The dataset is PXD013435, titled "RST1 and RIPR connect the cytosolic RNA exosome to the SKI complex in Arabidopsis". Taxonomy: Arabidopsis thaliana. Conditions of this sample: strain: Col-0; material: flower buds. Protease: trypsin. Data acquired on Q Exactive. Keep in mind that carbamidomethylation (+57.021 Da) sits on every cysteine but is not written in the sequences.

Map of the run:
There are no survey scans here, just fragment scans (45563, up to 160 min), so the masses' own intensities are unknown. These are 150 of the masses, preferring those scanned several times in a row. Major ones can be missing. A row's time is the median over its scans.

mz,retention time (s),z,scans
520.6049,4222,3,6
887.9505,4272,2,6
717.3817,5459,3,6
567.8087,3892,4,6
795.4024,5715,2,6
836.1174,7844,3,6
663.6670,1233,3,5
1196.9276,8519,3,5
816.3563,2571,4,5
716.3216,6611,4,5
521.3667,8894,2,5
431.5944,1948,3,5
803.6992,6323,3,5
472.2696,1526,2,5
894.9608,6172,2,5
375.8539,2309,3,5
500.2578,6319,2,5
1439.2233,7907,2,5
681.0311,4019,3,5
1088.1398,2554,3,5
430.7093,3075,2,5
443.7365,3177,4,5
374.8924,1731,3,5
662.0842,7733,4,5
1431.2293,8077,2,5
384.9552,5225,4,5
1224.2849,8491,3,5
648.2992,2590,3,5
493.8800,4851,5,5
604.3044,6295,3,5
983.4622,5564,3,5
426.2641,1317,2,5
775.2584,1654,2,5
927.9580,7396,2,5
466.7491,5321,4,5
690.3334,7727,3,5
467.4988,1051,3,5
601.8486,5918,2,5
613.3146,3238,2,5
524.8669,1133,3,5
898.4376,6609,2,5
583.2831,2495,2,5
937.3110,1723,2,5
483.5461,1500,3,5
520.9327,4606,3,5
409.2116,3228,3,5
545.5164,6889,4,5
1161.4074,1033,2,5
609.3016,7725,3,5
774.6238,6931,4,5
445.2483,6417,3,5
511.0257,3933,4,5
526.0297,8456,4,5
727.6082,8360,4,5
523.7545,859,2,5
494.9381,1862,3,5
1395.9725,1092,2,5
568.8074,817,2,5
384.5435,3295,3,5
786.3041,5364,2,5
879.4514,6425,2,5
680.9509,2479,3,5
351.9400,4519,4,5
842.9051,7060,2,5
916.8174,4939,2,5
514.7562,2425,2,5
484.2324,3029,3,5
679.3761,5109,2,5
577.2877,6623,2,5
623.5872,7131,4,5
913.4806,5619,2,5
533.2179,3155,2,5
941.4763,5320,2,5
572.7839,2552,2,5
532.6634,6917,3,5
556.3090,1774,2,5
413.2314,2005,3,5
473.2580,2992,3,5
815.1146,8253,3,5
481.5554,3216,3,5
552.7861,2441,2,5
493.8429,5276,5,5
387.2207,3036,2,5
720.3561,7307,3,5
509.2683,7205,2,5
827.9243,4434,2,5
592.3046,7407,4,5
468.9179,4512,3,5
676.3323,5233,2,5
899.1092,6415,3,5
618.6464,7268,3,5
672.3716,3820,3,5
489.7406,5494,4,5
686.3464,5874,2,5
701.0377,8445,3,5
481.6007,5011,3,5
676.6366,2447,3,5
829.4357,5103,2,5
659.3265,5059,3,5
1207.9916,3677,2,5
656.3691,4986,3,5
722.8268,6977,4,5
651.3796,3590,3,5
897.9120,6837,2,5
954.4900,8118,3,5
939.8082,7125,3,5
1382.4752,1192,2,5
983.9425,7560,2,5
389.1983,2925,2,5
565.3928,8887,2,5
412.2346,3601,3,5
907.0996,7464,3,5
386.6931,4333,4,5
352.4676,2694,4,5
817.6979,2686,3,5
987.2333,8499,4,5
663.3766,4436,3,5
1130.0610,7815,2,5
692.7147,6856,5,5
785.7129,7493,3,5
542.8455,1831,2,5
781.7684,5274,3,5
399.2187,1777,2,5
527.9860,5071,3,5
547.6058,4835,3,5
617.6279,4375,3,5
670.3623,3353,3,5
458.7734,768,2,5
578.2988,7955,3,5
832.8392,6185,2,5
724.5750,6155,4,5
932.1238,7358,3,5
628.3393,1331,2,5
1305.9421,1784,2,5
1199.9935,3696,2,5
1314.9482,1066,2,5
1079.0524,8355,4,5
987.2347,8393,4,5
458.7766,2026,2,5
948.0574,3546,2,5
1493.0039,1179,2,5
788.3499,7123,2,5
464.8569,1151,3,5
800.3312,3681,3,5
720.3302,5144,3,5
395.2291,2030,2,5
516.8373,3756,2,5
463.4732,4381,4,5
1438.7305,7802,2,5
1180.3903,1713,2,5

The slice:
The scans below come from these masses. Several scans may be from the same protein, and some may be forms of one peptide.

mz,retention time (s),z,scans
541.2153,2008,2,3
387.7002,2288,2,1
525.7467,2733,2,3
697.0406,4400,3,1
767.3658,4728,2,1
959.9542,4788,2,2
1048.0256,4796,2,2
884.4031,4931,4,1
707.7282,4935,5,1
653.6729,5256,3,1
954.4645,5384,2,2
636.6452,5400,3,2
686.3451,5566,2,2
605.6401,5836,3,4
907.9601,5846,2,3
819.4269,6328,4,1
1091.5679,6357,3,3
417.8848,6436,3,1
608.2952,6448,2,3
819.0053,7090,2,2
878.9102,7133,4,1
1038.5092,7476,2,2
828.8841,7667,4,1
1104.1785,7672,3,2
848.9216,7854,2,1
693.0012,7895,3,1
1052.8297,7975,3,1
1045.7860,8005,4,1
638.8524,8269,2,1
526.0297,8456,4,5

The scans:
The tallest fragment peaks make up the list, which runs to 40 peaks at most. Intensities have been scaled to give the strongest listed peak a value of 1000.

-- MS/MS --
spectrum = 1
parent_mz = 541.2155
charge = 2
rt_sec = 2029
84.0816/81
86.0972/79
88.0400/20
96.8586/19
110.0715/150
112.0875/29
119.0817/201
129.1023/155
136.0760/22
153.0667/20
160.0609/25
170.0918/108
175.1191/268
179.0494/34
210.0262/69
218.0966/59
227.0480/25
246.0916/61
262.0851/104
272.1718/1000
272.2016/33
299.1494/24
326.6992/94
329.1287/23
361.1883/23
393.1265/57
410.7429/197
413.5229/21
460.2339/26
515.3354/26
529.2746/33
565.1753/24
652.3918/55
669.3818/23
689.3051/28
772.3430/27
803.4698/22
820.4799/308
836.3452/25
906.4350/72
Putative IDs:
1. NMM(+15.99)CAADPR | very high
Peak annotations:
88.04: imm. D
112.09: imm. R-NH3
175.12: y(1)
218.10: a(2)
246.09: b(2)
272.17: y(2)
329.13: b(3)-CH4SO
393.13: b(3)
529.27: y(5)
689.31: y(6)
772.34: y(7)-CH4SO
836.35: y(7)

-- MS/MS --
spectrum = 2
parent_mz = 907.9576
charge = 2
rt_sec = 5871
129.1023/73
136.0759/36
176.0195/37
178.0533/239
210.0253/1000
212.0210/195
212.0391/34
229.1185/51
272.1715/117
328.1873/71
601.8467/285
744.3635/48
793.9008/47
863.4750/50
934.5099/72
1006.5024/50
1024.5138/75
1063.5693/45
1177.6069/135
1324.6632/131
Putative IDs:
1. IDVYFNEASGGKYVPR | very high
Peak annotations:
136.08: imm. Y
229.12: b(2)
272.17: y(2)
328.19: b(3)
744.36: y(13) 2+
793.90: y(14) 2+
863.48: y(8)
934.51: y(9)
1177.61: y(11)
1324.66: y(12)

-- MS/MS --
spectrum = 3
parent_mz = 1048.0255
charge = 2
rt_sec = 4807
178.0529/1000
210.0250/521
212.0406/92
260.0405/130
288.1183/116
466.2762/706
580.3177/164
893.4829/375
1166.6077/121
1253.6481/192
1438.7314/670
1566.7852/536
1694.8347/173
Putative IDs:
1. ESAIQQGGASSSVLEANPPPR | high
Peak annotations:
288.12: b(3)
466.28: y(4)
580.32: y(5)
893.48: y(8)
1166.61: y(11)
1253.65: y(12)
1438.73: y(15)
1566.79: y(16)
1694.83: y(17)

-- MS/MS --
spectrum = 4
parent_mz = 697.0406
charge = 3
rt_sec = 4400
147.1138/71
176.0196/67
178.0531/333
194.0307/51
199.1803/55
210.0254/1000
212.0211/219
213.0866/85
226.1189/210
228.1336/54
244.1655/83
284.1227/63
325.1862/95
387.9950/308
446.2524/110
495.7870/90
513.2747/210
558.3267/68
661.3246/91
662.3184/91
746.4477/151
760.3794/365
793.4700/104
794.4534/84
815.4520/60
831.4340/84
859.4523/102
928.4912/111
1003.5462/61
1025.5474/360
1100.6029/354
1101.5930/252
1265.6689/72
Putative IDs:
1. KDTTGSAVVQPDAATSIQVAK isolated at M+2 | high
Peak annotations:
147.11: y(1)
226.12: b(2)-H2O
325.19: internal VQP
661.32: b(7)
746.45: y(7)
760.38: b(8)
859.45: b(9)
1003.55: y(10)
1100.60: y(11)

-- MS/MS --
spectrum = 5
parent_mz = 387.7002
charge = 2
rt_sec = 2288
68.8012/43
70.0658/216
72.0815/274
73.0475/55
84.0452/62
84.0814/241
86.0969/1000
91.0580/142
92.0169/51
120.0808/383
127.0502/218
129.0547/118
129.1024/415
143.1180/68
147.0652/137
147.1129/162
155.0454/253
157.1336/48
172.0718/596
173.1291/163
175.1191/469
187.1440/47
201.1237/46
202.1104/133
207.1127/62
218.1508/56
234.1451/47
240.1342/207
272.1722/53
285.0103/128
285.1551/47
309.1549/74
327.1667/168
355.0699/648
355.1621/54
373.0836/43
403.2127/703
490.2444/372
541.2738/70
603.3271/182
Putative IDs:
1. GNLSPMR | high
Peak annotations:
70.07: imm. P
86.10: imm. L/I
155.05: b(2)-NH3
172.07: b(2)
173.13: internal LS-CO
175.12: y(1)
201.12: internal LS
285.16: b(3)
355.16: b(4)-NH3
403.21: y(3)
490.24: y(4)
603.33: y(5)

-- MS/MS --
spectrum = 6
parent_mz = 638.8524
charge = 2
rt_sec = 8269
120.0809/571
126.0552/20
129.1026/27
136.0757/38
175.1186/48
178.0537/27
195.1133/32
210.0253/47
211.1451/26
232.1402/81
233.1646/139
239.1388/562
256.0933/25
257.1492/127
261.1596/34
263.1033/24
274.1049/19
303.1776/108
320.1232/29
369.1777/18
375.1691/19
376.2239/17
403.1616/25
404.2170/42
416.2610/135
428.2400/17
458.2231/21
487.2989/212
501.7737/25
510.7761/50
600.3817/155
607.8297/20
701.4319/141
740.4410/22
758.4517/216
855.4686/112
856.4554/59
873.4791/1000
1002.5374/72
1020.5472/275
Putative IDs: unknown

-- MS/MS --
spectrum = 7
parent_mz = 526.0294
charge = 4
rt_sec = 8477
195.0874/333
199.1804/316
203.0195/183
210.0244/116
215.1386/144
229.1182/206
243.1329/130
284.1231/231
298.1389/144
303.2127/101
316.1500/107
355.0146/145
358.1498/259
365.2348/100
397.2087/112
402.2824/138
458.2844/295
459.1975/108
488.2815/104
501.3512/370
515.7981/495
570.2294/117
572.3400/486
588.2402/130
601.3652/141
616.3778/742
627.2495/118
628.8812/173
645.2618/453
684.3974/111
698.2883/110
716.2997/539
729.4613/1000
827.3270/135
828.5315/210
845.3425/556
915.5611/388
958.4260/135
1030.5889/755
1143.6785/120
Putative IDs:
1. GHYTEGAELIDSVLDVVRK | very high
Peak annotations:
195.09: b(2)
215.14: internal EL-CO
229.12: internal ID
243.13: internal EL
298.14: internal IDS-H2O
303.21: y(2)
316.15: internal IDS
358.15: b(3)
365.23: y(6) 2+
402.28: y(3)
458.28: y(8) 2+
459.20: b(4)
501.35: y(4)
515.80: y(9) 2+
570.23: b(5)-H2O
572.34: y(10) 2+
588.24: b(5)
616.38: y(5)
627.25: b(6)-H2O
628.88: y(11) 2+
645.26: b(6)
684.40: y(12)-H2O 2+
698.29: b(7)-H2O
716.30: b(7)
729.46: y(6)
827.33: b(8)-H2O
828.53: y(7)
845.34: b(8)
915.56: y(8)
958.43: b(9)
1030.59: y(9)
1143.68: y(10)

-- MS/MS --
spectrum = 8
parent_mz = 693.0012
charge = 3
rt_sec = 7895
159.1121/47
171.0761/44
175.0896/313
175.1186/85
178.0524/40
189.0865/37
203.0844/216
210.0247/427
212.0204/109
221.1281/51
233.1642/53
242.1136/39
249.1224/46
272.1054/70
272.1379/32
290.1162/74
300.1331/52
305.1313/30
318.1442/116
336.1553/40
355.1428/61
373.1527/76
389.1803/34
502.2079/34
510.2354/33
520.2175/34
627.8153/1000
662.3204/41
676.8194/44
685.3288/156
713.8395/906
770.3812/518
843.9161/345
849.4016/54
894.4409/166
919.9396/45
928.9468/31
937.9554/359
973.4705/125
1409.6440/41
Putative IDs:
1. MASTFIGN(+0.98)STSIQEMFRR | very high
Peak annotations:
171.08: internal ST-H2O
175.09: a(2)
175.12: y(1)
189.09: internal ST
203.08: b(2)
221.13: internal TF-CO
249.12: internal TF
272.11: b(3)-H2O
290.12: b(3)
318.14: internal STF-H2O
336.16: internal STF
373.15: b(4)-H2O
520.22: b(5)-H2O
627.82: y(10) 2+
676.82: y(11)-NH3 2+
685.33: y(11) 2+
713.84: y(12) 2+
770.38: y(13) 2+
843.92: y(14) 2+
849.40: y(6)-NH3
894.44: y(15) 2+
928.95: y(16)-H2O 2+
937.96: y(16) 2+
973.47: y(17) 2+
1409.64: y(12)-NH3

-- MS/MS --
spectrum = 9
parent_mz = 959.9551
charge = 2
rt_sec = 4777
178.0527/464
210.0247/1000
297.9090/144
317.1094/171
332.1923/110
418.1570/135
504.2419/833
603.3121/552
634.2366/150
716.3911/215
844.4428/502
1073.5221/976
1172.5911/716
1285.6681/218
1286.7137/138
Putative IDs:
1. SNDTSEIVNN(+0.98)GAIVGDGQK | high
2. SNDTSEIVN(+0.98)NGAIVGDGQK | very low
Peak annotations for the leading candidate:
317.11: b(3)
332.19: y(3)
418.16: b(4)
504.24: y(5)
603.31: y(6)
634.24: b(6)
716.39: y(7)
844.44: y(9)
1073.52: y(11)
1172.59: y(12)
1285.67: y(13)

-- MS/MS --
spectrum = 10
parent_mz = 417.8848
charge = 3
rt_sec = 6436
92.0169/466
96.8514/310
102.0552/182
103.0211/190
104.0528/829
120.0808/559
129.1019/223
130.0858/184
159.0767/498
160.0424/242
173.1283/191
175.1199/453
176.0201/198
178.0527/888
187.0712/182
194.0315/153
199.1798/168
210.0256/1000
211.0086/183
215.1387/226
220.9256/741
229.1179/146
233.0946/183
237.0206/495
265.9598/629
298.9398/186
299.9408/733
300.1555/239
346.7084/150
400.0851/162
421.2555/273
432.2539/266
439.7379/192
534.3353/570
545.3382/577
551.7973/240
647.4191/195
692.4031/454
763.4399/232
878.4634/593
Putative IDs:
1. MELDAFLKER | very high
Peak annotations:
102.06: imm. E
104.05: imm. M
120.08: imm. F
175.12: y(1)
233.09: a(2)
300.16: internal LDA
346.71: y(5) 2+
432.25: y(3)
439.74: y(7) 2+
545.34: y(4)
551.80: y(9)-H2O 2+
692.40: y(5)
763.44: y(6)
878.46: y(7)

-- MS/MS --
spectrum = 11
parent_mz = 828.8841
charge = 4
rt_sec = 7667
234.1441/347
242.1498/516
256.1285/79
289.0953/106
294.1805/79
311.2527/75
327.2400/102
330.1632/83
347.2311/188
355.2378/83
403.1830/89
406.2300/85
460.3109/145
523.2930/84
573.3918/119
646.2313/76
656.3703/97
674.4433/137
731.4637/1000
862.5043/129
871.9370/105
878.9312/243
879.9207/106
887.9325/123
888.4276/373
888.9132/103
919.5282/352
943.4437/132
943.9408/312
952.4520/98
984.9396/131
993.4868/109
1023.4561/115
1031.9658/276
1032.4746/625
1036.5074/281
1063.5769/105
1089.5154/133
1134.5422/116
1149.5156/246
Putative IDs:
1. EAENSDCLQGFQVCHSLGGGTGSGMGTLLISK isolated at M+2 | moderate
2. EAENSDCLQ(+0.98)GFQVCHSLGGGTGSGMGTLLISK isolated at M+1 | very low
3. EAENSDCLQGFQ(+0.98)VCHSLGGGTGSGMGTLLISK isolated at M+1 | very low
Peak annotations for the leading candidate:
234.14: y(2)
347.23: y(3)
460.31: y(4)
523.29: y(11)-H2O 2+
573.39: y(5)
646.23: b(6)
674.44: y(6)
731.46: y(7)
862.50: y(8)
919.53: y(9)
1063.58: y(11)

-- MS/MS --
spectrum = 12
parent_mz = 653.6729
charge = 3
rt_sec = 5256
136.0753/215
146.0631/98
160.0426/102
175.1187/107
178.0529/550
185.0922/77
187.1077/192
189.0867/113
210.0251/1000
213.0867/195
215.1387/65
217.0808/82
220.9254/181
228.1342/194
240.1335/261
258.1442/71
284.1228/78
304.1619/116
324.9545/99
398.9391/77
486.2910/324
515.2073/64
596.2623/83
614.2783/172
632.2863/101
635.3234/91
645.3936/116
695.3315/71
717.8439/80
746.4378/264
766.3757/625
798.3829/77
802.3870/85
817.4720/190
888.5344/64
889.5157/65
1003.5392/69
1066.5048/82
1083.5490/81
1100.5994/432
Putative IDs:
1. DTTGSAVVQPDAATSIQVAK | high
Peak annotations:
189.09: a(2)
217.08: b(2)
240.13: internal SAV-H2O
258.14: internal SAV
284.12: internal PDA
515.21: b(6)-H2O
614.28: b(7)-H2O
632.29: b(7)
645.39: y(6)
746.44: y(7)
817.47: y(8)
1003.54: y(10)
1100.60: y(11)

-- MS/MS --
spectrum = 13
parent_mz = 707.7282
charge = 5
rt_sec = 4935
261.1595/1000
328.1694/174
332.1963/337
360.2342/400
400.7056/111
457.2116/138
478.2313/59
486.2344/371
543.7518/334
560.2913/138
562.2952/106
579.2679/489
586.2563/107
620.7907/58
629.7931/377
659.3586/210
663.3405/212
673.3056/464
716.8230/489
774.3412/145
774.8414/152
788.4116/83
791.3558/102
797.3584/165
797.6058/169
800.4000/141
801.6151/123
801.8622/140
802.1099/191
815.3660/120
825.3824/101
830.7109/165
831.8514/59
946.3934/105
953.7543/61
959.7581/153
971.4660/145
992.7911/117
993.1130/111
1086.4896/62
Putative IDs:
1. FLAPMVEEQTQQKIDNDDSSTADGNHTSDKGR | very high
Peak annotations:
261.16: b(2)
328.17: internal PMV
332.20: b(3)
360.23: y(3)
400.71: y(7) 2+
457.21: internal PMVE
486.23: y(9) 2+
543.75: y(10) 2+
560.29: b(5)
562.30: y(5)
579.27: y(11) 2+
586.26: internal PMVEE
620.79: y(12)-H2O 2+
629.79: y(12) 2+
659.36: b(6)
663.34: y(6)
673.31: y(13) 2+
716.82: y(14) 2+
774.34: y(15) 2+
774.84: y(15) 2+ isotope
788.41: b(7)
800.40: y(7)
830.71: y(23) 3+
831.85: y(16) 2+
946.39: y(18) 2+
971.47: y(9)
1086.49: y(10)

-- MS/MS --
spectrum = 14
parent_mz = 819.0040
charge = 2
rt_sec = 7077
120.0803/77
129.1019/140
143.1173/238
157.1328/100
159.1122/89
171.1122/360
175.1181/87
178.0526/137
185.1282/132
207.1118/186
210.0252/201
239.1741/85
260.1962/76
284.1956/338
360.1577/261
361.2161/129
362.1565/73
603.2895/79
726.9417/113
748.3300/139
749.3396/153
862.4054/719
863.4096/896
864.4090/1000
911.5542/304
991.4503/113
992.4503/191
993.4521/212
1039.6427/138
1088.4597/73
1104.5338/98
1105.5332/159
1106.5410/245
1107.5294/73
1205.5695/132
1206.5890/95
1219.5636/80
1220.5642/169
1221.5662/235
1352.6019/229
Putative IDs:
1. AILNSVKPELLQALK | high
Peak annotations:
129.10: y(1)-H2O
157.13: a(2)
185.13: b(2)
260.20: y(2)
726.94: y(13) 2+
911.55: y(8)
1039.64: y(9)

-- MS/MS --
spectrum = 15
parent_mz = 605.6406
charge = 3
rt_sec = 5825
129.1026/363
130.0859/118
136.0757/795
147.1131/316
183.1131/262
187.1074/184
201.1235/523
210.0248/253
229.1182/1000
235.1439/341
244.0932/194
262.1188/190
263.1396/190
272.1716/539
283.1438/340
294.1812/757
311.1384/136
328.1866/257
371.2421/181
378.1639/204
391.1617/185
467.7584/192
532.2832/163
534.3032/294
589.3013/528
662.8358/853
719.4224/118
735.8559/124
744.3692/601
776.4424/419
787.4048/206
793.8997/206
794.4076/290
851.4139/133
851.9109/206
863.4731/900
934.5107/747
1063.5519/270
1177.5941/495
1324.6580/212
The same neutral mass as scan 2, at another charge. Shared peaks include that scan's b(3), y(2), y(8), y(9), y(11), y(12), y(13) 2+ and y(14) 2+.
Putative IDs:
1. IDVYFNEASGGKYVPR | very high
Peak annotations:
136.08: imm. Y
201.12: a(2)
229.12: b(2)
235.14: internal VY-CO
244.09: internal NE
262.12: internal FN
263.14: internal VY
272.17: y(2)
283.14: internal YF-CO
311.14: internal YF
328.19: b(3)
371.24: y(3)
378.16: internal DVY
391.16: internal FNE
467.76: y(9) 2+
532.28: y(10) 2+
534.30: y(4)
589.30: y(11) 2+
662.84: y(12) 2+
719.42: y(6)
735.86: y(13)-NH3 2+
744.37: y(13) 2+
776.44: y(7)
793.90: y(14) 2+
794.41: y(14) 2+ isotope
851.41: y(15) 2+
851.91: y(15) 2+ isotope
863.47: y(8)
934.51: y(9)
1063.55: y(10)
1177.59: y(11)
1324.66: y(12)

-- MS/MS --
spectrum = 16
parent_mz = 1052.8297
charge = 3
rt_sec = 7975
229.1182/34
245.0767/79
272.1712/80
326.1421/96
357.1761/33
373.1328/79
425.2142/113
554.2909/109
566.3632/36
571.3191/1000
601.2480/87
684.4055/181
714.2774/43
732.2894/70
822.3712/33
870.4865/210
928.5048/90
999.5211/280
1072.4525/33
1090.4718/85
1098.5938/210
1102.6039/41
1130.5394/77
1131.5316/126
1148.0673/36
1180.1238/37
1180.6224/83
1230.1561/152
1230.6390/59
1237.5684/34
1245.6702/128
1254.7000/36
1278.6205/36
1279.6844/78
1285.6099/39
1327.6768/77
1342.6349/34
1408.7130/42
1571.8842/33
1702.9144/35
Putative IDs:
1. EVDEQMMNIQNKNSSYFVEWIPNNVK | high
Peak annotations:
229.12: b(2)
245.08: internal DE
373.13: internal DEQ
425.21: internal PNNV
554.29: y(5)-NH3
571.32: y(5)
601.25: b(5)
684.41: y(6)
714.28: b(6)-H2O
732.29: b(6)
822.37: b(14)-H2O 2+
870.49: y(7)
999.52: y(8)
1072.45: b(9)-H2O
1090.47: b(9)
1098.59: y(9)
1245.67: y(10)
1278.62: y(21) 2+
1342.63: y(22) 2+
1408.71: y(11)

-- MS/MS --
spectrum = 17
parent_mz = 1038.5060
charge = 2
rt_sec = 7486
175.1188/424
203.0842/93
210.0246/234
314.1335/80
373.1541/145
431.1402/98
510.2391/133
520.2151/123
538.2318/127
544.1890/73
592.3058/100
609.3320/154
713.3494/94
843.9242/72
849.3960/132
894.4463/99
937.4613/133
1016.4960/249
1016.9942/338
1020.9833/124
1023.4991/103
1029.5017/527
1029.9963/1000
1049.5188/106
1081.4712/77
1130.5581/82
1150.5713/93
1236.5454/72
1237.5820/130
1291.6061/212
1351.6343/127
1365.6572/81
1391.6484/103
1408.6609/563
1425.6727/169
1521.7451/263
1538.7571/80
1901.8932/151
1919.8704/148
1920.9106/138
Relative to scan 8, the neutral mass is about 0.98 Da lighter. Shared peaks include that scan's b(2) and y(1). Moved by the same mass, divided by the ion's charge: that scan's y(12) 2+ to 713.35, y(16) 2+ to 937.46.
Putative IDs:
1. MASTFIGNSTSIQEMFRR | high
Peak annotations:
175.12: y(1)
203.08: b(2)
373.15: b(4)-H2O
510.24: a(5)
520.22: b(5)-H2O
538.23: b(5)
592.31: y(4)-NH3
609.33: y(4)
713.35: y(12) 2+
849.40: y(6)-NH3
937.46: y(16) 2+
1029.50: p-H2O 2+
1030.00: p-NH3 2+
1049.52: y(8)-NH3
1150.57: y(9)-NH3
1237.58: y(10)-NH3
1351.63: y(11)-NH3
1408.66: y(12)-NH3
1425.67: y(12)
1521.75: y(13)-NH3
1538.76: y(13)
1901.89: b(17)

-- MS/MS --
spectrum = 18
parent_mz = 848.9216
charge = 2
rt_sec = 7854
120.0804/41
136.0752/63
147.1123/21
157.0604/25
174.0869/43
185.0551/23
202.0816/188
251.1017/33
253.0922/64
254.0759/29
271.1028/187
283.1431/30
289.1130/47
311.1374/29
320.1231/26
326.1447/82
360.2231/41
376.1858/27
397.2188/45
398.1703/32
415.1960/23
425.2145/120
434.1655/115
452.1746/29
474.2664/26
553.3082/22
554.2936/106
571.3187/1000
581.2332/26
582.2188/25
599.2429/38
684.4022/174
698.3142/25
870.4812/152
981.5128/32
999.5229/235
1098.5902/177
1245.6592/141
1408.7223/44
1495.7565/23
Compared with scan 16, this peptide measures about 1459.64 Da lighter. The peaks in common include that scan's y(5), y(6), y(7), y(8), y(9), y(10) and y(11).
Putative IDs:
1. NSSYFVEWIPNNVK | very high
Peak annotations:
120.08: imm. F
136.08: imm. Y
147.11: y(1)
174.09: a(2)
185.06: b(2)-NH3
202.08: b(2)
251.10: internal SY
271.10: b(3)-H2O
283.14: internal YF-CO
289.11: b(3)
311.14: internal YF
326.14: internal PNN
360.22: y(3)
376.19: internal FVE
398.17: internal SYF
415.20: internal VEW
425.21: internal PNNV
434.17: b(4)-H2O
452.17: b(4)
474.27: y(4)
554.29: y(5)-NH3
571.32: y(5)
581.23: b(5)-H2O
582.22: b(5)-NH3
599.24: b(5)
684.40: y(6)
698.31: b(6)
870.48: y(7)
981.51: y(8)-H2O
999.52: y(8)
1098.59: y(9)
1245.66: y(10)
1408.72: y(11)
1495.76: y(12)

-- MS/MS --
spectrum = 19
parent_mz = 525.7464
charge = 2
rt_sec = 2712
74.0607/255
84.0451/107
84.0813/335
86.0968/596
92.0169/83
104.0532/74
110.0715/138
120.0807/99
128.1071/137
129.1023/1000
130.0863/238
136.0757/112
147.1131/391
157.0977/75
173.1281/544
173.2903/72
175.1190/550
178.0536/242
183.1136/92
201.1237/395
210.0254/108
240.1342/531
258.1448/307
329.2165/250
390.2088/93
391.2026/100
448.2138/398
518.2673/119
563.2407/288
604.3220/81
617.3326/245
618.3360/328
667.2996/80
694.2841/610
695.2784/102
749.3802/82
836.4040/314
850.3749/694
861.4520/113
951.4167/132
Putative IDs:
1. VTGVMDTGDR | very high
Peak annotations:
74.06: imm. T
104.05: imm. M
129.10: internal GV-CO
157.10: internal GV
173.13: a(2)
175.12: y(1)
183.11: b(2)-H2O
201.12: b(2)
240.13: b(3)-H2O
258.14: b(3)
448.21: y(4)
563.24: y(5)
694.28: y(6)
850.37: y(8)
951.42: y(9)

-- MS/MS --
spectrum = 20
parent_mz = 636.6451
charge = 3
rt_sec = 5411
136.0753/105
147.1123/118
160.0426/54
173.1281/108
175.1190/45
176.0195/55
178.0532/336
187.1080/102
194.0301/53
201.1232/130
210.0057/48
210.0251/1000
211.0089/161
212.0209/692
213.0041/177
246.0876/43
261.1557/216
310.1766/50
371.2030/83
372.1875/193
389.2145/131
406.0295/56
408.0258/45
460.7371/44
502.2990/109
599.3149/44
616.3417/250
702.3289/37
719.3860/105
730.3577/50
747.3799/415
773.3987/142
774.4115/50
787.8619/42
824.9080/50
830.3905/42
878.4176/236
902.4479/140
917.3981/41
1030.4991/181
Putative IDs:
1. LSTKEVDEQMMNIQNK | very high
Peak annotations:
147.11: y(1)
173.13: a(2)
201.12: b(2)
261.16: y(2)
371.20: y(3)-H2O
372.19: y(3)-NH3
389.21: y(3)
502.30: y(4)
599.31: y(5)-NH3
616.34: y(5)
730.36: y(6)-NH3
747.38: y(6)
773.40: b(7)
878.42: y(7)
902.45: b(8)
1030.50: b(9)

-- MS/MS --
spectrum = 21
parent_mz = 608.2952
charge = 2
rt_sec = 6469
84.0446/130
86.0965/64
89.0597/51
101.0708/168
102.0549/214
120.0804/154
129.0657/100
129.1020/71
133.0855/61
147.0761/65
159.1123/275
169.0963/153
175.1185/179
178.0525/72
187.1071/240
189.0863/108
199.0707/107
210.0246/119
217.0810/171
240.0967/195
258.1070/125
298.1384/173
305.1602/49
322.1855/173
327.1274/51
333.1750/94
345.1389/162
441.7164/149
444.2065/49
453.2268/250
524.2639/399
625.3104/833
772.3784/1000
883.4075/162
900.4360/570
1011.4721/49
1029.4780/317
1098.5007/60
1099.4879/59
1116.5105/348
Putative IDs:
1. VSEQFTAMFR | very high
Peak annotations:
84.04: imm. E-H2O
101.07: imm. Q
102.05: imm. E
120.08: imm. F
159.11: a(2)
169.10: b(2)-H2O
175.12: y(1)
187.11: b(2)
189.09: internal SE-CO
199.07: internal SE-H2O
217.08: internal SE
240.10: internal EQ-H2O
258.11: internal EQ
298.14: b(3)-H2O
305.16: y(2)-NH3
322.19: y(2)
327.13: internal SEQ-H2O
345.14: internal SEQ
441.72: y(7)-H2O 2+
444.21: b(4)
453.23: y(3)
524.26: y(4)
625.31: y(5)
772.38: y(6)
883.41: y(7)-NH3
900.44: y(7)
1011.47: y(8)-H2O
1029.48: y(8)
1098.50: y(9)-H2O
1099.49: y(9)-NH3
1116.51: y(9)

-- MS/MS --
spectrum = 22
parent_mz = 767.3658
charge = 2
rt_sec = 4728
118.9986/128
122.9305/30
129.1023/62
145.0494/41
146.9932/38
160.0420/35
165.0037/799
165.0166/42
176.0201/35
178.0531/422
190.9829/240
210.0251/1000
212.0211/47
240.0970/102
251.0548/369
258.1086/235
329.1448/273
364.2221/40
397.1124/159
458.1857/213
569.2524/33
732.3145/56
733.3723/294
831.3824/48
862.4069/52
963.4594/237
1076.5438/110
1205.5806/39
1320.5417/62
Putative IDs:
1. (+42.01)-GSAAELTEPTTGTEK | high
Peak annotations:
129.10: y(1)-H2O
240.10: b(3)-H2O
258.11: b(3)
329.14: b(4)
458.19: b(5)
733.37: y(7)
862.41: y(8)
963.46: y(9)
1076.54: y(10)
1205.58: y(11)

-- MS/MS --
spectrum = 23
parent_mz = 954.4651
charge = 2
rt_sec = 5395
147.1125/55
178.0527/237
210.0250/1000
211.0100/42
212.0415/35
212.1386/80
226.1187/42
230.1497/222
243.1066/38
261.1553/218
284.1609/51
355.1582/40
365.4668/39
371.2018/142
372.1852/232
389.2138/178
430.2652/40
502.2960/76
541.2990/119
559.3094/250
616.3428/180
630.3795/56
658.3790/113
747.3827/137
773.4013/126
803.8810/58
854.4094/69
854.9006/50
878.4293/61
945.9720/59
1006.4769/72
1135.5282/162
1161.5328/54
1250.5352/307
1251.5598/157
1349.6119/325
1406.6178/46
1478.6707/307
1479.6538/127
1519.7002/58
The same neutral mass as scan 20, at another charge and at about the same time. Shared peaks include that scan's b(7), y(1), y(2), y(3), y(4), y(5), y(6) and y(7).
Putative IDs:
1. LSTKEVDEQMMNIQNK | very high
Peak annotations:
147.11: y(1)
212.14: internal TK-H2O
230.15: internal TK
243.11: internal QN
261.16: y(2)
284.16: b(3)-H2O
371.20: y(3)-H2O
372.19: y(3)-NH3
389.21: y(3)
430.27: b(4)
502.30: y(4)
541.30: b(5)-H2O
559.31: b(5)
616.34: y(5)
630.38: a(6)
658.38: b(6)
747.38: y(6)
773.40: b(7)
803.88: y(13) 2+
854.41: y(14) 2+
878.43: y(7)
1006.48: y(8)
1135.53: y(9)
1161.53: b(10)
1250.54: y(10)
1349.61: y(11)
1406.62: b(12)
1478.67: y(12)
1519.70: b(13)

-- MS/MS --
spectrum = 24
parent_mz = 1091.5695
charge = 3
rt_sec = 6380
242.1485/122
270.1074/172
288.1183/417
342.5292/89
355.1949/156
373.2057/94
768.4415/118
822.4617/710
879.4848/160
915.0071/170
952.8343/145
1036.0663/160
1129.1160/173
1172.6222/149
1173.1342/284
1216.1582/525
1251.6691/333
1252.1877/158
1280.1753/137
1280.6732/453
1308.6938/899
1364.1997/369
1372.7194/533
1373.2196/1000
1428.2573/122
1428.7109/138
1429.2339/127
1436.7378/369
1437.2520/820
Putative IDs:
1. ESAIQQGGASSSVLEANPPPRESIVPVVNPSR | high
Peak annotations:
242.15: internal IQ
270.11: b(3)-H2O
288.12: b(3)
768.44: y(7)
822.46: y(15) 2+
879.48: y(16) 2+
915.01: y(17) 2+
1036.07: y(19) 2+
1129.12: y(21) 2+
1172.62: y(22) 2+
1173.13: y(22) 2+ isotope
1216.16: y(23) 2+
1251.67: y(24) 2+
1280.18: y(25) 2+
1308.69: y(26) 2+
1364.20: y(27)-NH3 2+
1372.72: y(27) 2+
1373.22: y(27) 2+ isotope
1436.74: y(28) 2+
1437.25: y(28) 2+ isotope

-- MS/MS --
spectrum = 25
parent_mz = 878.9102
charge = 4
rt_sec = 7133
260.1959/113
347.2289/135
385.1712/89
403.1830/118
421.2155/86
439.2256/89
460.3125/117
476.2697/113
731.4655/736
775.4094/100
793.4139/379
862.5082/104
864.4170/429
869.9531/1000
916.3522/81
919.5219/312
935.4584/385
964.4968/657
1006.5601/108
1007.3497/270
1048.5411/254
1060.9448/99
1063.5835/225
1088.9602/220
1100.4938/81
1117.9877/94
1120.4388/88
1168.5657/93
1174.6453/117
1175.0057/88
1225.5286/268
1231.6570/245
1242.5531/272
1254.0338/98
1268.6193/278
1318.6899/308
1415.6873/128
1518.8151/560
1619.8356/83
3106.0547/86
Putative IDs:
1. KEAENCDCLQGFQVCHSLGGGTGSGMGTLLISK isolated at M+1 | high
Peak annotations:
347.23: y(3)
460.31: y(4)
731.47: y(7)
862.51: y(8)
919.52: y(9)
1006.56: y(10)
1007.35: b(8)
1063.58: y(11)
1088.96: b(18) 2+
1120.44: b(9)
Likely co-fragmented peptide: HTSLSGPIPDYISELK/2 at m/z 878.96, with y(2) 260.20, y(4) 476.27, b(8) 793.41, y(8) 964.50, b(11) 1168.57, y(11) 1231.66, y(12) 1318.69

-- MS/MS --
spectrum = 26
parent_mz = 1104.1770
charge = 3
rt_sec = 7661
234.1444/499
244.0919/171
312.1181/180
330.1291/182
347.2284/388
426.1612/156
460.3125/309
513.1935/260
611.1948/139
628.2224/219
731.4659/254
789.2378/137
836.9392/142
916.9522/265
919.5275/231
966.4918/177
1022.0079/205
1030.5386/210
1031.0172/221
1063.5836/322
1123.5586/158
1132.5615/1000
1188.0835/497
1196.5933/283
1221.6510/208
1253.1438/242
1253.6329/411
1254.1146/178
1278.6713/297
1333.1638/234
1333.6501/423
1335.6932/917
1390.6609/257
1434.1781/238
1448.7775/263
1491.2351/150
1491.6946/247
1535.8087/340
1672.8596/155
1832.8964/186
Putative IDs:
1. EAENSDCLQGFQVCHSLGGGTGSGMGTLLISK | very high
Peak annotations:
234.14: y(2)
244.09: internal EN
312.12: b(3)-H2O
330.13: b(3)
347.23: y(3)
426.16: b(4)-H2O
460.31: y(4)
513.19: b(5)-H2O
628.22: b(6)-H2O
731.47: y(7)
789.24: b(7)-NH3
836.94: y(18) 2+
916.95: y(19) 2+
919.53: y(9)
966.49: y(20) 2+
1022.01: y(21)-NH3 2+
1063.58: y(11)
1123.56: y(23)-H2O 2+
1132.56: y(23) 2+
1188.08: y(24)-NH3 2+
1196.59: y(24) 2+
1221.65: y(13)
1253.14: y(25) 2+
1278.67: y(14)
1335.69: y(15)
1390.66: y(27) 2+
1434.18: y(28) 2+
1448.78: y(16)
1535.81: y(17)
1672.86: y(18)
1832.90: y(19)

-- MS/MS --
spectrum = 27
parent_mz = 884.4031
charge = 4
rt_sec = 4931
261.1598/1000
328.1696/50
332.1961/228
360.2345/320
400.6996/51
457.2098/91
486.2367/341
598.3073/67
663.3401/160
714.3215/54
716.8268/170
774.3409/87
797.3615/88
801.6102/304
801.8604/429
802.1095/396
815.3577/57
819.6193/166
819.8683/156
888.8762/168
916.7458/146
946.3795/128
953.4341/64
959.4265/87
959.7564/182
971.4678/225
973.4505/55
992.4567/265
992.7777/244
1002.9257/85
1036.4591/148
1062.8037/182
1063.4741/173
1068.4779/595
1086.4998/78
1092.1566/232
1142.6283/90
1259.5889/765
Same neutral mass as scan 13, at another charge and at about the same time. The peaks in common include that scan's y(6), y(7) 2+, y(9), y(9) 2+, y(10), y(14) 2+, y(15) 2+ and y(18) 2+.
Putative IDs:
1. FLAPMVEEQTQQKIDNDDSSTADGNHTSDKGR | high
Peak annotations:
261.16: b(2)
328.17: internal PMV
332.20: b(3)
360.23: y(3)
400.70: y(7) 2+
457.21: internal PMVE
486.24: y(9) 2+
663.34: y(6)
716.83: y(14) 2+
774.34: y(15) 2+
801.61: y(29) 4+
801.86: y(29) 4+ isotope
802.11: y(29) 4+ 2nd isotope
888.88: y(17) 2+
946.38: y(18) 2+
959.43: y(26) 3+
959.76: y(26) 3+ isotope
971.47: y(9)
992.46: y(27) 3+
1002.93: y(19) 2+
1068.48: y(29) 3+
1086.50: y(10)
1092.16: y(30) 3+

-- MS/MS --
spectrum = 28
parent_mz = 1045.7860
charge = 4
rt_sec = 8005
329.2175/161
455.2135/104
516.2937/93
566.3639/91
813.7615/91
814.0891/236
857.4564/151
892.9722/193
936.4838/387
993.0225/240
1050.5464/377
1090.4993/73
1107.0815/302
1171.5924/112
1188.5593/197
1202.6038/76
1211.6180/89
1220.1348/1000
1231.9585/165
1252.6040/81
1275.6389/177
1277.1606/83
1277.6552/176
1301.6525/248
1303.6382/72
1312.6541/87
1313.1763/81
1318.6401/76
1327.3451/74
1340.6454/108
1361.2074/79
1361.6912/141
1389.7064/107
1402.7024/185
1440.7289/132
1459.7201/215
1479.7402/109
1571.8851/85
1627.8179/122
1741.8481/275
Putative IDs:
1. VTGVMDTGDRGVITGPANPEIDISAGNLLEEGSLREPLMR | high
Peak annotations:
455.21: internal PEID
516.29: y(4)
813.76: y(22) 3+
814.09: y(22) 3+ isotope
857.46: y(15) 2+
892.97: y(16) 2+
936.48: y(17) 2+
993.02: y(18) 2+
1050.55: y(19) 2+
1107.08: y(20) 2+
1171.59: y(21) 2+
1188.56: b(12)
1211.62: y(22)-NH3 2+
1220.13: y(22) 2+
1277.16: y(23) 2+
1277.66: y(23) 2+ isotope
1301.65: b(13)
1312.65: y(24) 2+
1327.35: y(38) 3+
1361.21: y(25) 2+
1389.71: y(26) 2+
1402.70: b(14)
1459.72: b(15)
1627.82: b(17)
1741.85: b(18)

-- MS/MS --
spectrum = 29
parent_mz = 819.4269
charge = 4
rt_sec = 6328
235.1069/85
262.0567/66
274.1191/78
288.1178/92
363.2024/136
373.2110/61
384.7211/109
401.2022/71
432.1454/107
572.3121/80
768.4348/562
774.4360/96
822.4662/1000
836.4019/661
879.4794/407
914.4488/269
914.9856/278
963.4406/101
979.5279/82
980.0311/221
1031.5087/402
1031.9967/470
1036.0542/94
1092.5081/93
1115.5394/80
Putative IDs:
1. ESAIQQGGASSSVLEANPPPRESIVPVVNPSR isolated at M+2 | moderate
2. ESAIQ(+0.98)QGGASSSVLEANPPPRESIVPVVNPSR isolated at M+1 | very low
3. ESAIQQ(+0.98)GGASSSVLEANPPPRESIVPVVNPSR isolated at M+1 | very low
Peak annotations for the leading candidate:
288.12: b(3)
384.72: y(7) 2+
401.20: b(4)
572.31: y(5)
768.43: y(7)
822.47: y(15) 2+
879.48: y(16) 2+
979.53: y(18) 2+
980.03: y(18) 2+ isotope
1036.05: y(19) 2+

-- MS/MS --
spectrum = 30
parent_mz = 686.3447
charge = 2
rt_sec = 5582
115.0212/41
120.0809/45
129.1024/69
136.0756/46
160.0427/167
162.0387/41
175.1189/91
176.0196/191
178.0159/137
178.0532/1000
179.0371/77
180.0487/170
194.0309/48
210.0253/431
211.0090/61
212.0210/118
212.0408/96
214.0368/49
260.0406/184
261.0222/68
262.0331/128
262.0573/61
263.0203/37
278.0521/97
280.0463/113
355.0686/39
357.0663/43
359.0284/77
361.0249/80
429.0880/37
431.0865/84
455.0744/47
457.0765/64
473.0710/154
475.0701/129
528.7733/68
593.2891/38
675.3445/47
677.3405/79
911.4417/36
Putative IDs:
1. VSEQFTAMFRR | high
Peak annotations:
120.08: imm. F
175.12: y(1)
528.77: y(8) 2+
593.29: y(9) 2+
677.34: p-H2O 2+
911.44: y(7)-NH3

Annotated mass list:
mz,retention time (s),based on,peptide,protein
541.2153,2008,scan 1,NMM(+15.99)CAADPR,TUBB4 (or a close relative)
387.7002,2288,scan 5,GNLSPMR,MEBL
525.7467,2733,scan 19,VTGVMDTGDR,MEBL
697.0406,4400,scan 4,KDTTGSAVVQPDAATSIQVAK isolated at M+2,MEBL
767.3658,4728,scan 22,(+42.01)-GSAAELTEPTTGTEK,MEBL
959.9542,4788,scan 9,SNDTSEIVNN(+0.98)GAIVGDGQK (site uncertain),MEBL
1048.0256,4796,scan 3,ESAIQQGGASSSVLEANPPPR,MEBL
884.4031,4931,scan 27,FLAPMVEEQTQQKIDNDDSSTADGNHTSDKGR,MEBL
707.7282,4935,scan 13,FLAPMVEEQTQQKIDNDDSSTADGNHTSDKGR,MEBL
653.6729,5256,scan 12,DTTGSAVVQPDAATSIQVAK,MEBL
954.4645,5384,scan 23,LSTKEVDEQMMNIQNK,TUBB4
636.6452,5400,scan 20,LSTKEVDEQMMNIQNK,TUBB4
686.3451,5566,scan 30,VSEQFTAMFRR,TUBB4 (or a close relative)
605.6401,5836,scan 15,IDVYFNEASGGKYVPR,TUBB4
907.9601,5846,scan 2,IDVYFNEASGGKYVPR,TUBB4
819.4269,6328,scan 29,ESAIQQGGASSSVLEANPPPRESIVPVVNPSR isolated at M+2 (uncertain),MEBL
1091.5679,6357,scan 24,ESAIQQGGASSSVLEANPPPRESIVPVVNPSR,MEBL
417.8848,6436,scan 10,MELDAFLKER,ATPA
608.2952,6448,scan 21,VSEQFTAMFR,TUBB4 (or a close relative)
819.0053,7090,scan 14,AILNSVKPELLQALK,ATPA
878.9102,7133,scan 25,KEAENCDCLQGFQVCHSLGGGTGSGMGTLLISK isolated at M+1,TUBB3 (or a close relative)
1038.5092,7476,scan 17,MASTFIGNSTSIQEMFRR,TUBB4 (or a close relative)
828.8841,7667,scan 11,EAENSDCLQGFQVCHSLGGGTGSGMGTLLISK isolated at M+2 (uncertain),TUBB4
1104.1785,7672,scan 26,EAENSDCLQGFQVCHSLGGGTGSGMGTLLISK,TUBB4
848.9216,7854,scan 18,NSSYFVEWIPNNVK,TUBB4 (or a close relative)
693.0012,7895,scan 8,MASTFIGN(+0.98)STSIQEMFRR,TUBB4 (or a close relative)
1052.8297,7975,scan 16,EVDEQMMNIQNKNSSYFVEWIPNNVK,TUBB4
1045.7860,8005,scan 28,VTGVMDTGDRGVITGPANPEIDISAGNLLEEGSLREPLMR,MEBL
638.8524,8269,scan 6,unlabelled,-
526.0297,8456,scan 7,GHYTEGAELIDSVLDVVRK,TUBB4 (or a close relative)

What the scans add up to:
- Scans 1, 2, 7, 8, 11, 15, 16, 17, 18, 20, 21, 23, 26 and 30: 10 peptides of Tubulin beta-4 chain (TUBB4, P24636). These scans cover residues 47-62, 104-154, 298-306, 321-350 and 363-391 of its 444 residues. 6 of the peptides could also come from a close relative.
- Scans 3, 4, 5, 9, 12, 13, 19, 22, 24, 27, 28 and 29: 10 peptides of Membrane protein of ER body-like protein (MEBL, Q8LPT3). These scans cover residues 2-16, 329-439 and 495-534 of its 761 residues.
- Scans 10 and 14: 2 peptides of ATP synthase subunit alpha, mitochondrial (ATPA, P92549). These scans cover residues 470-484 and 493-502 of its 507 residues.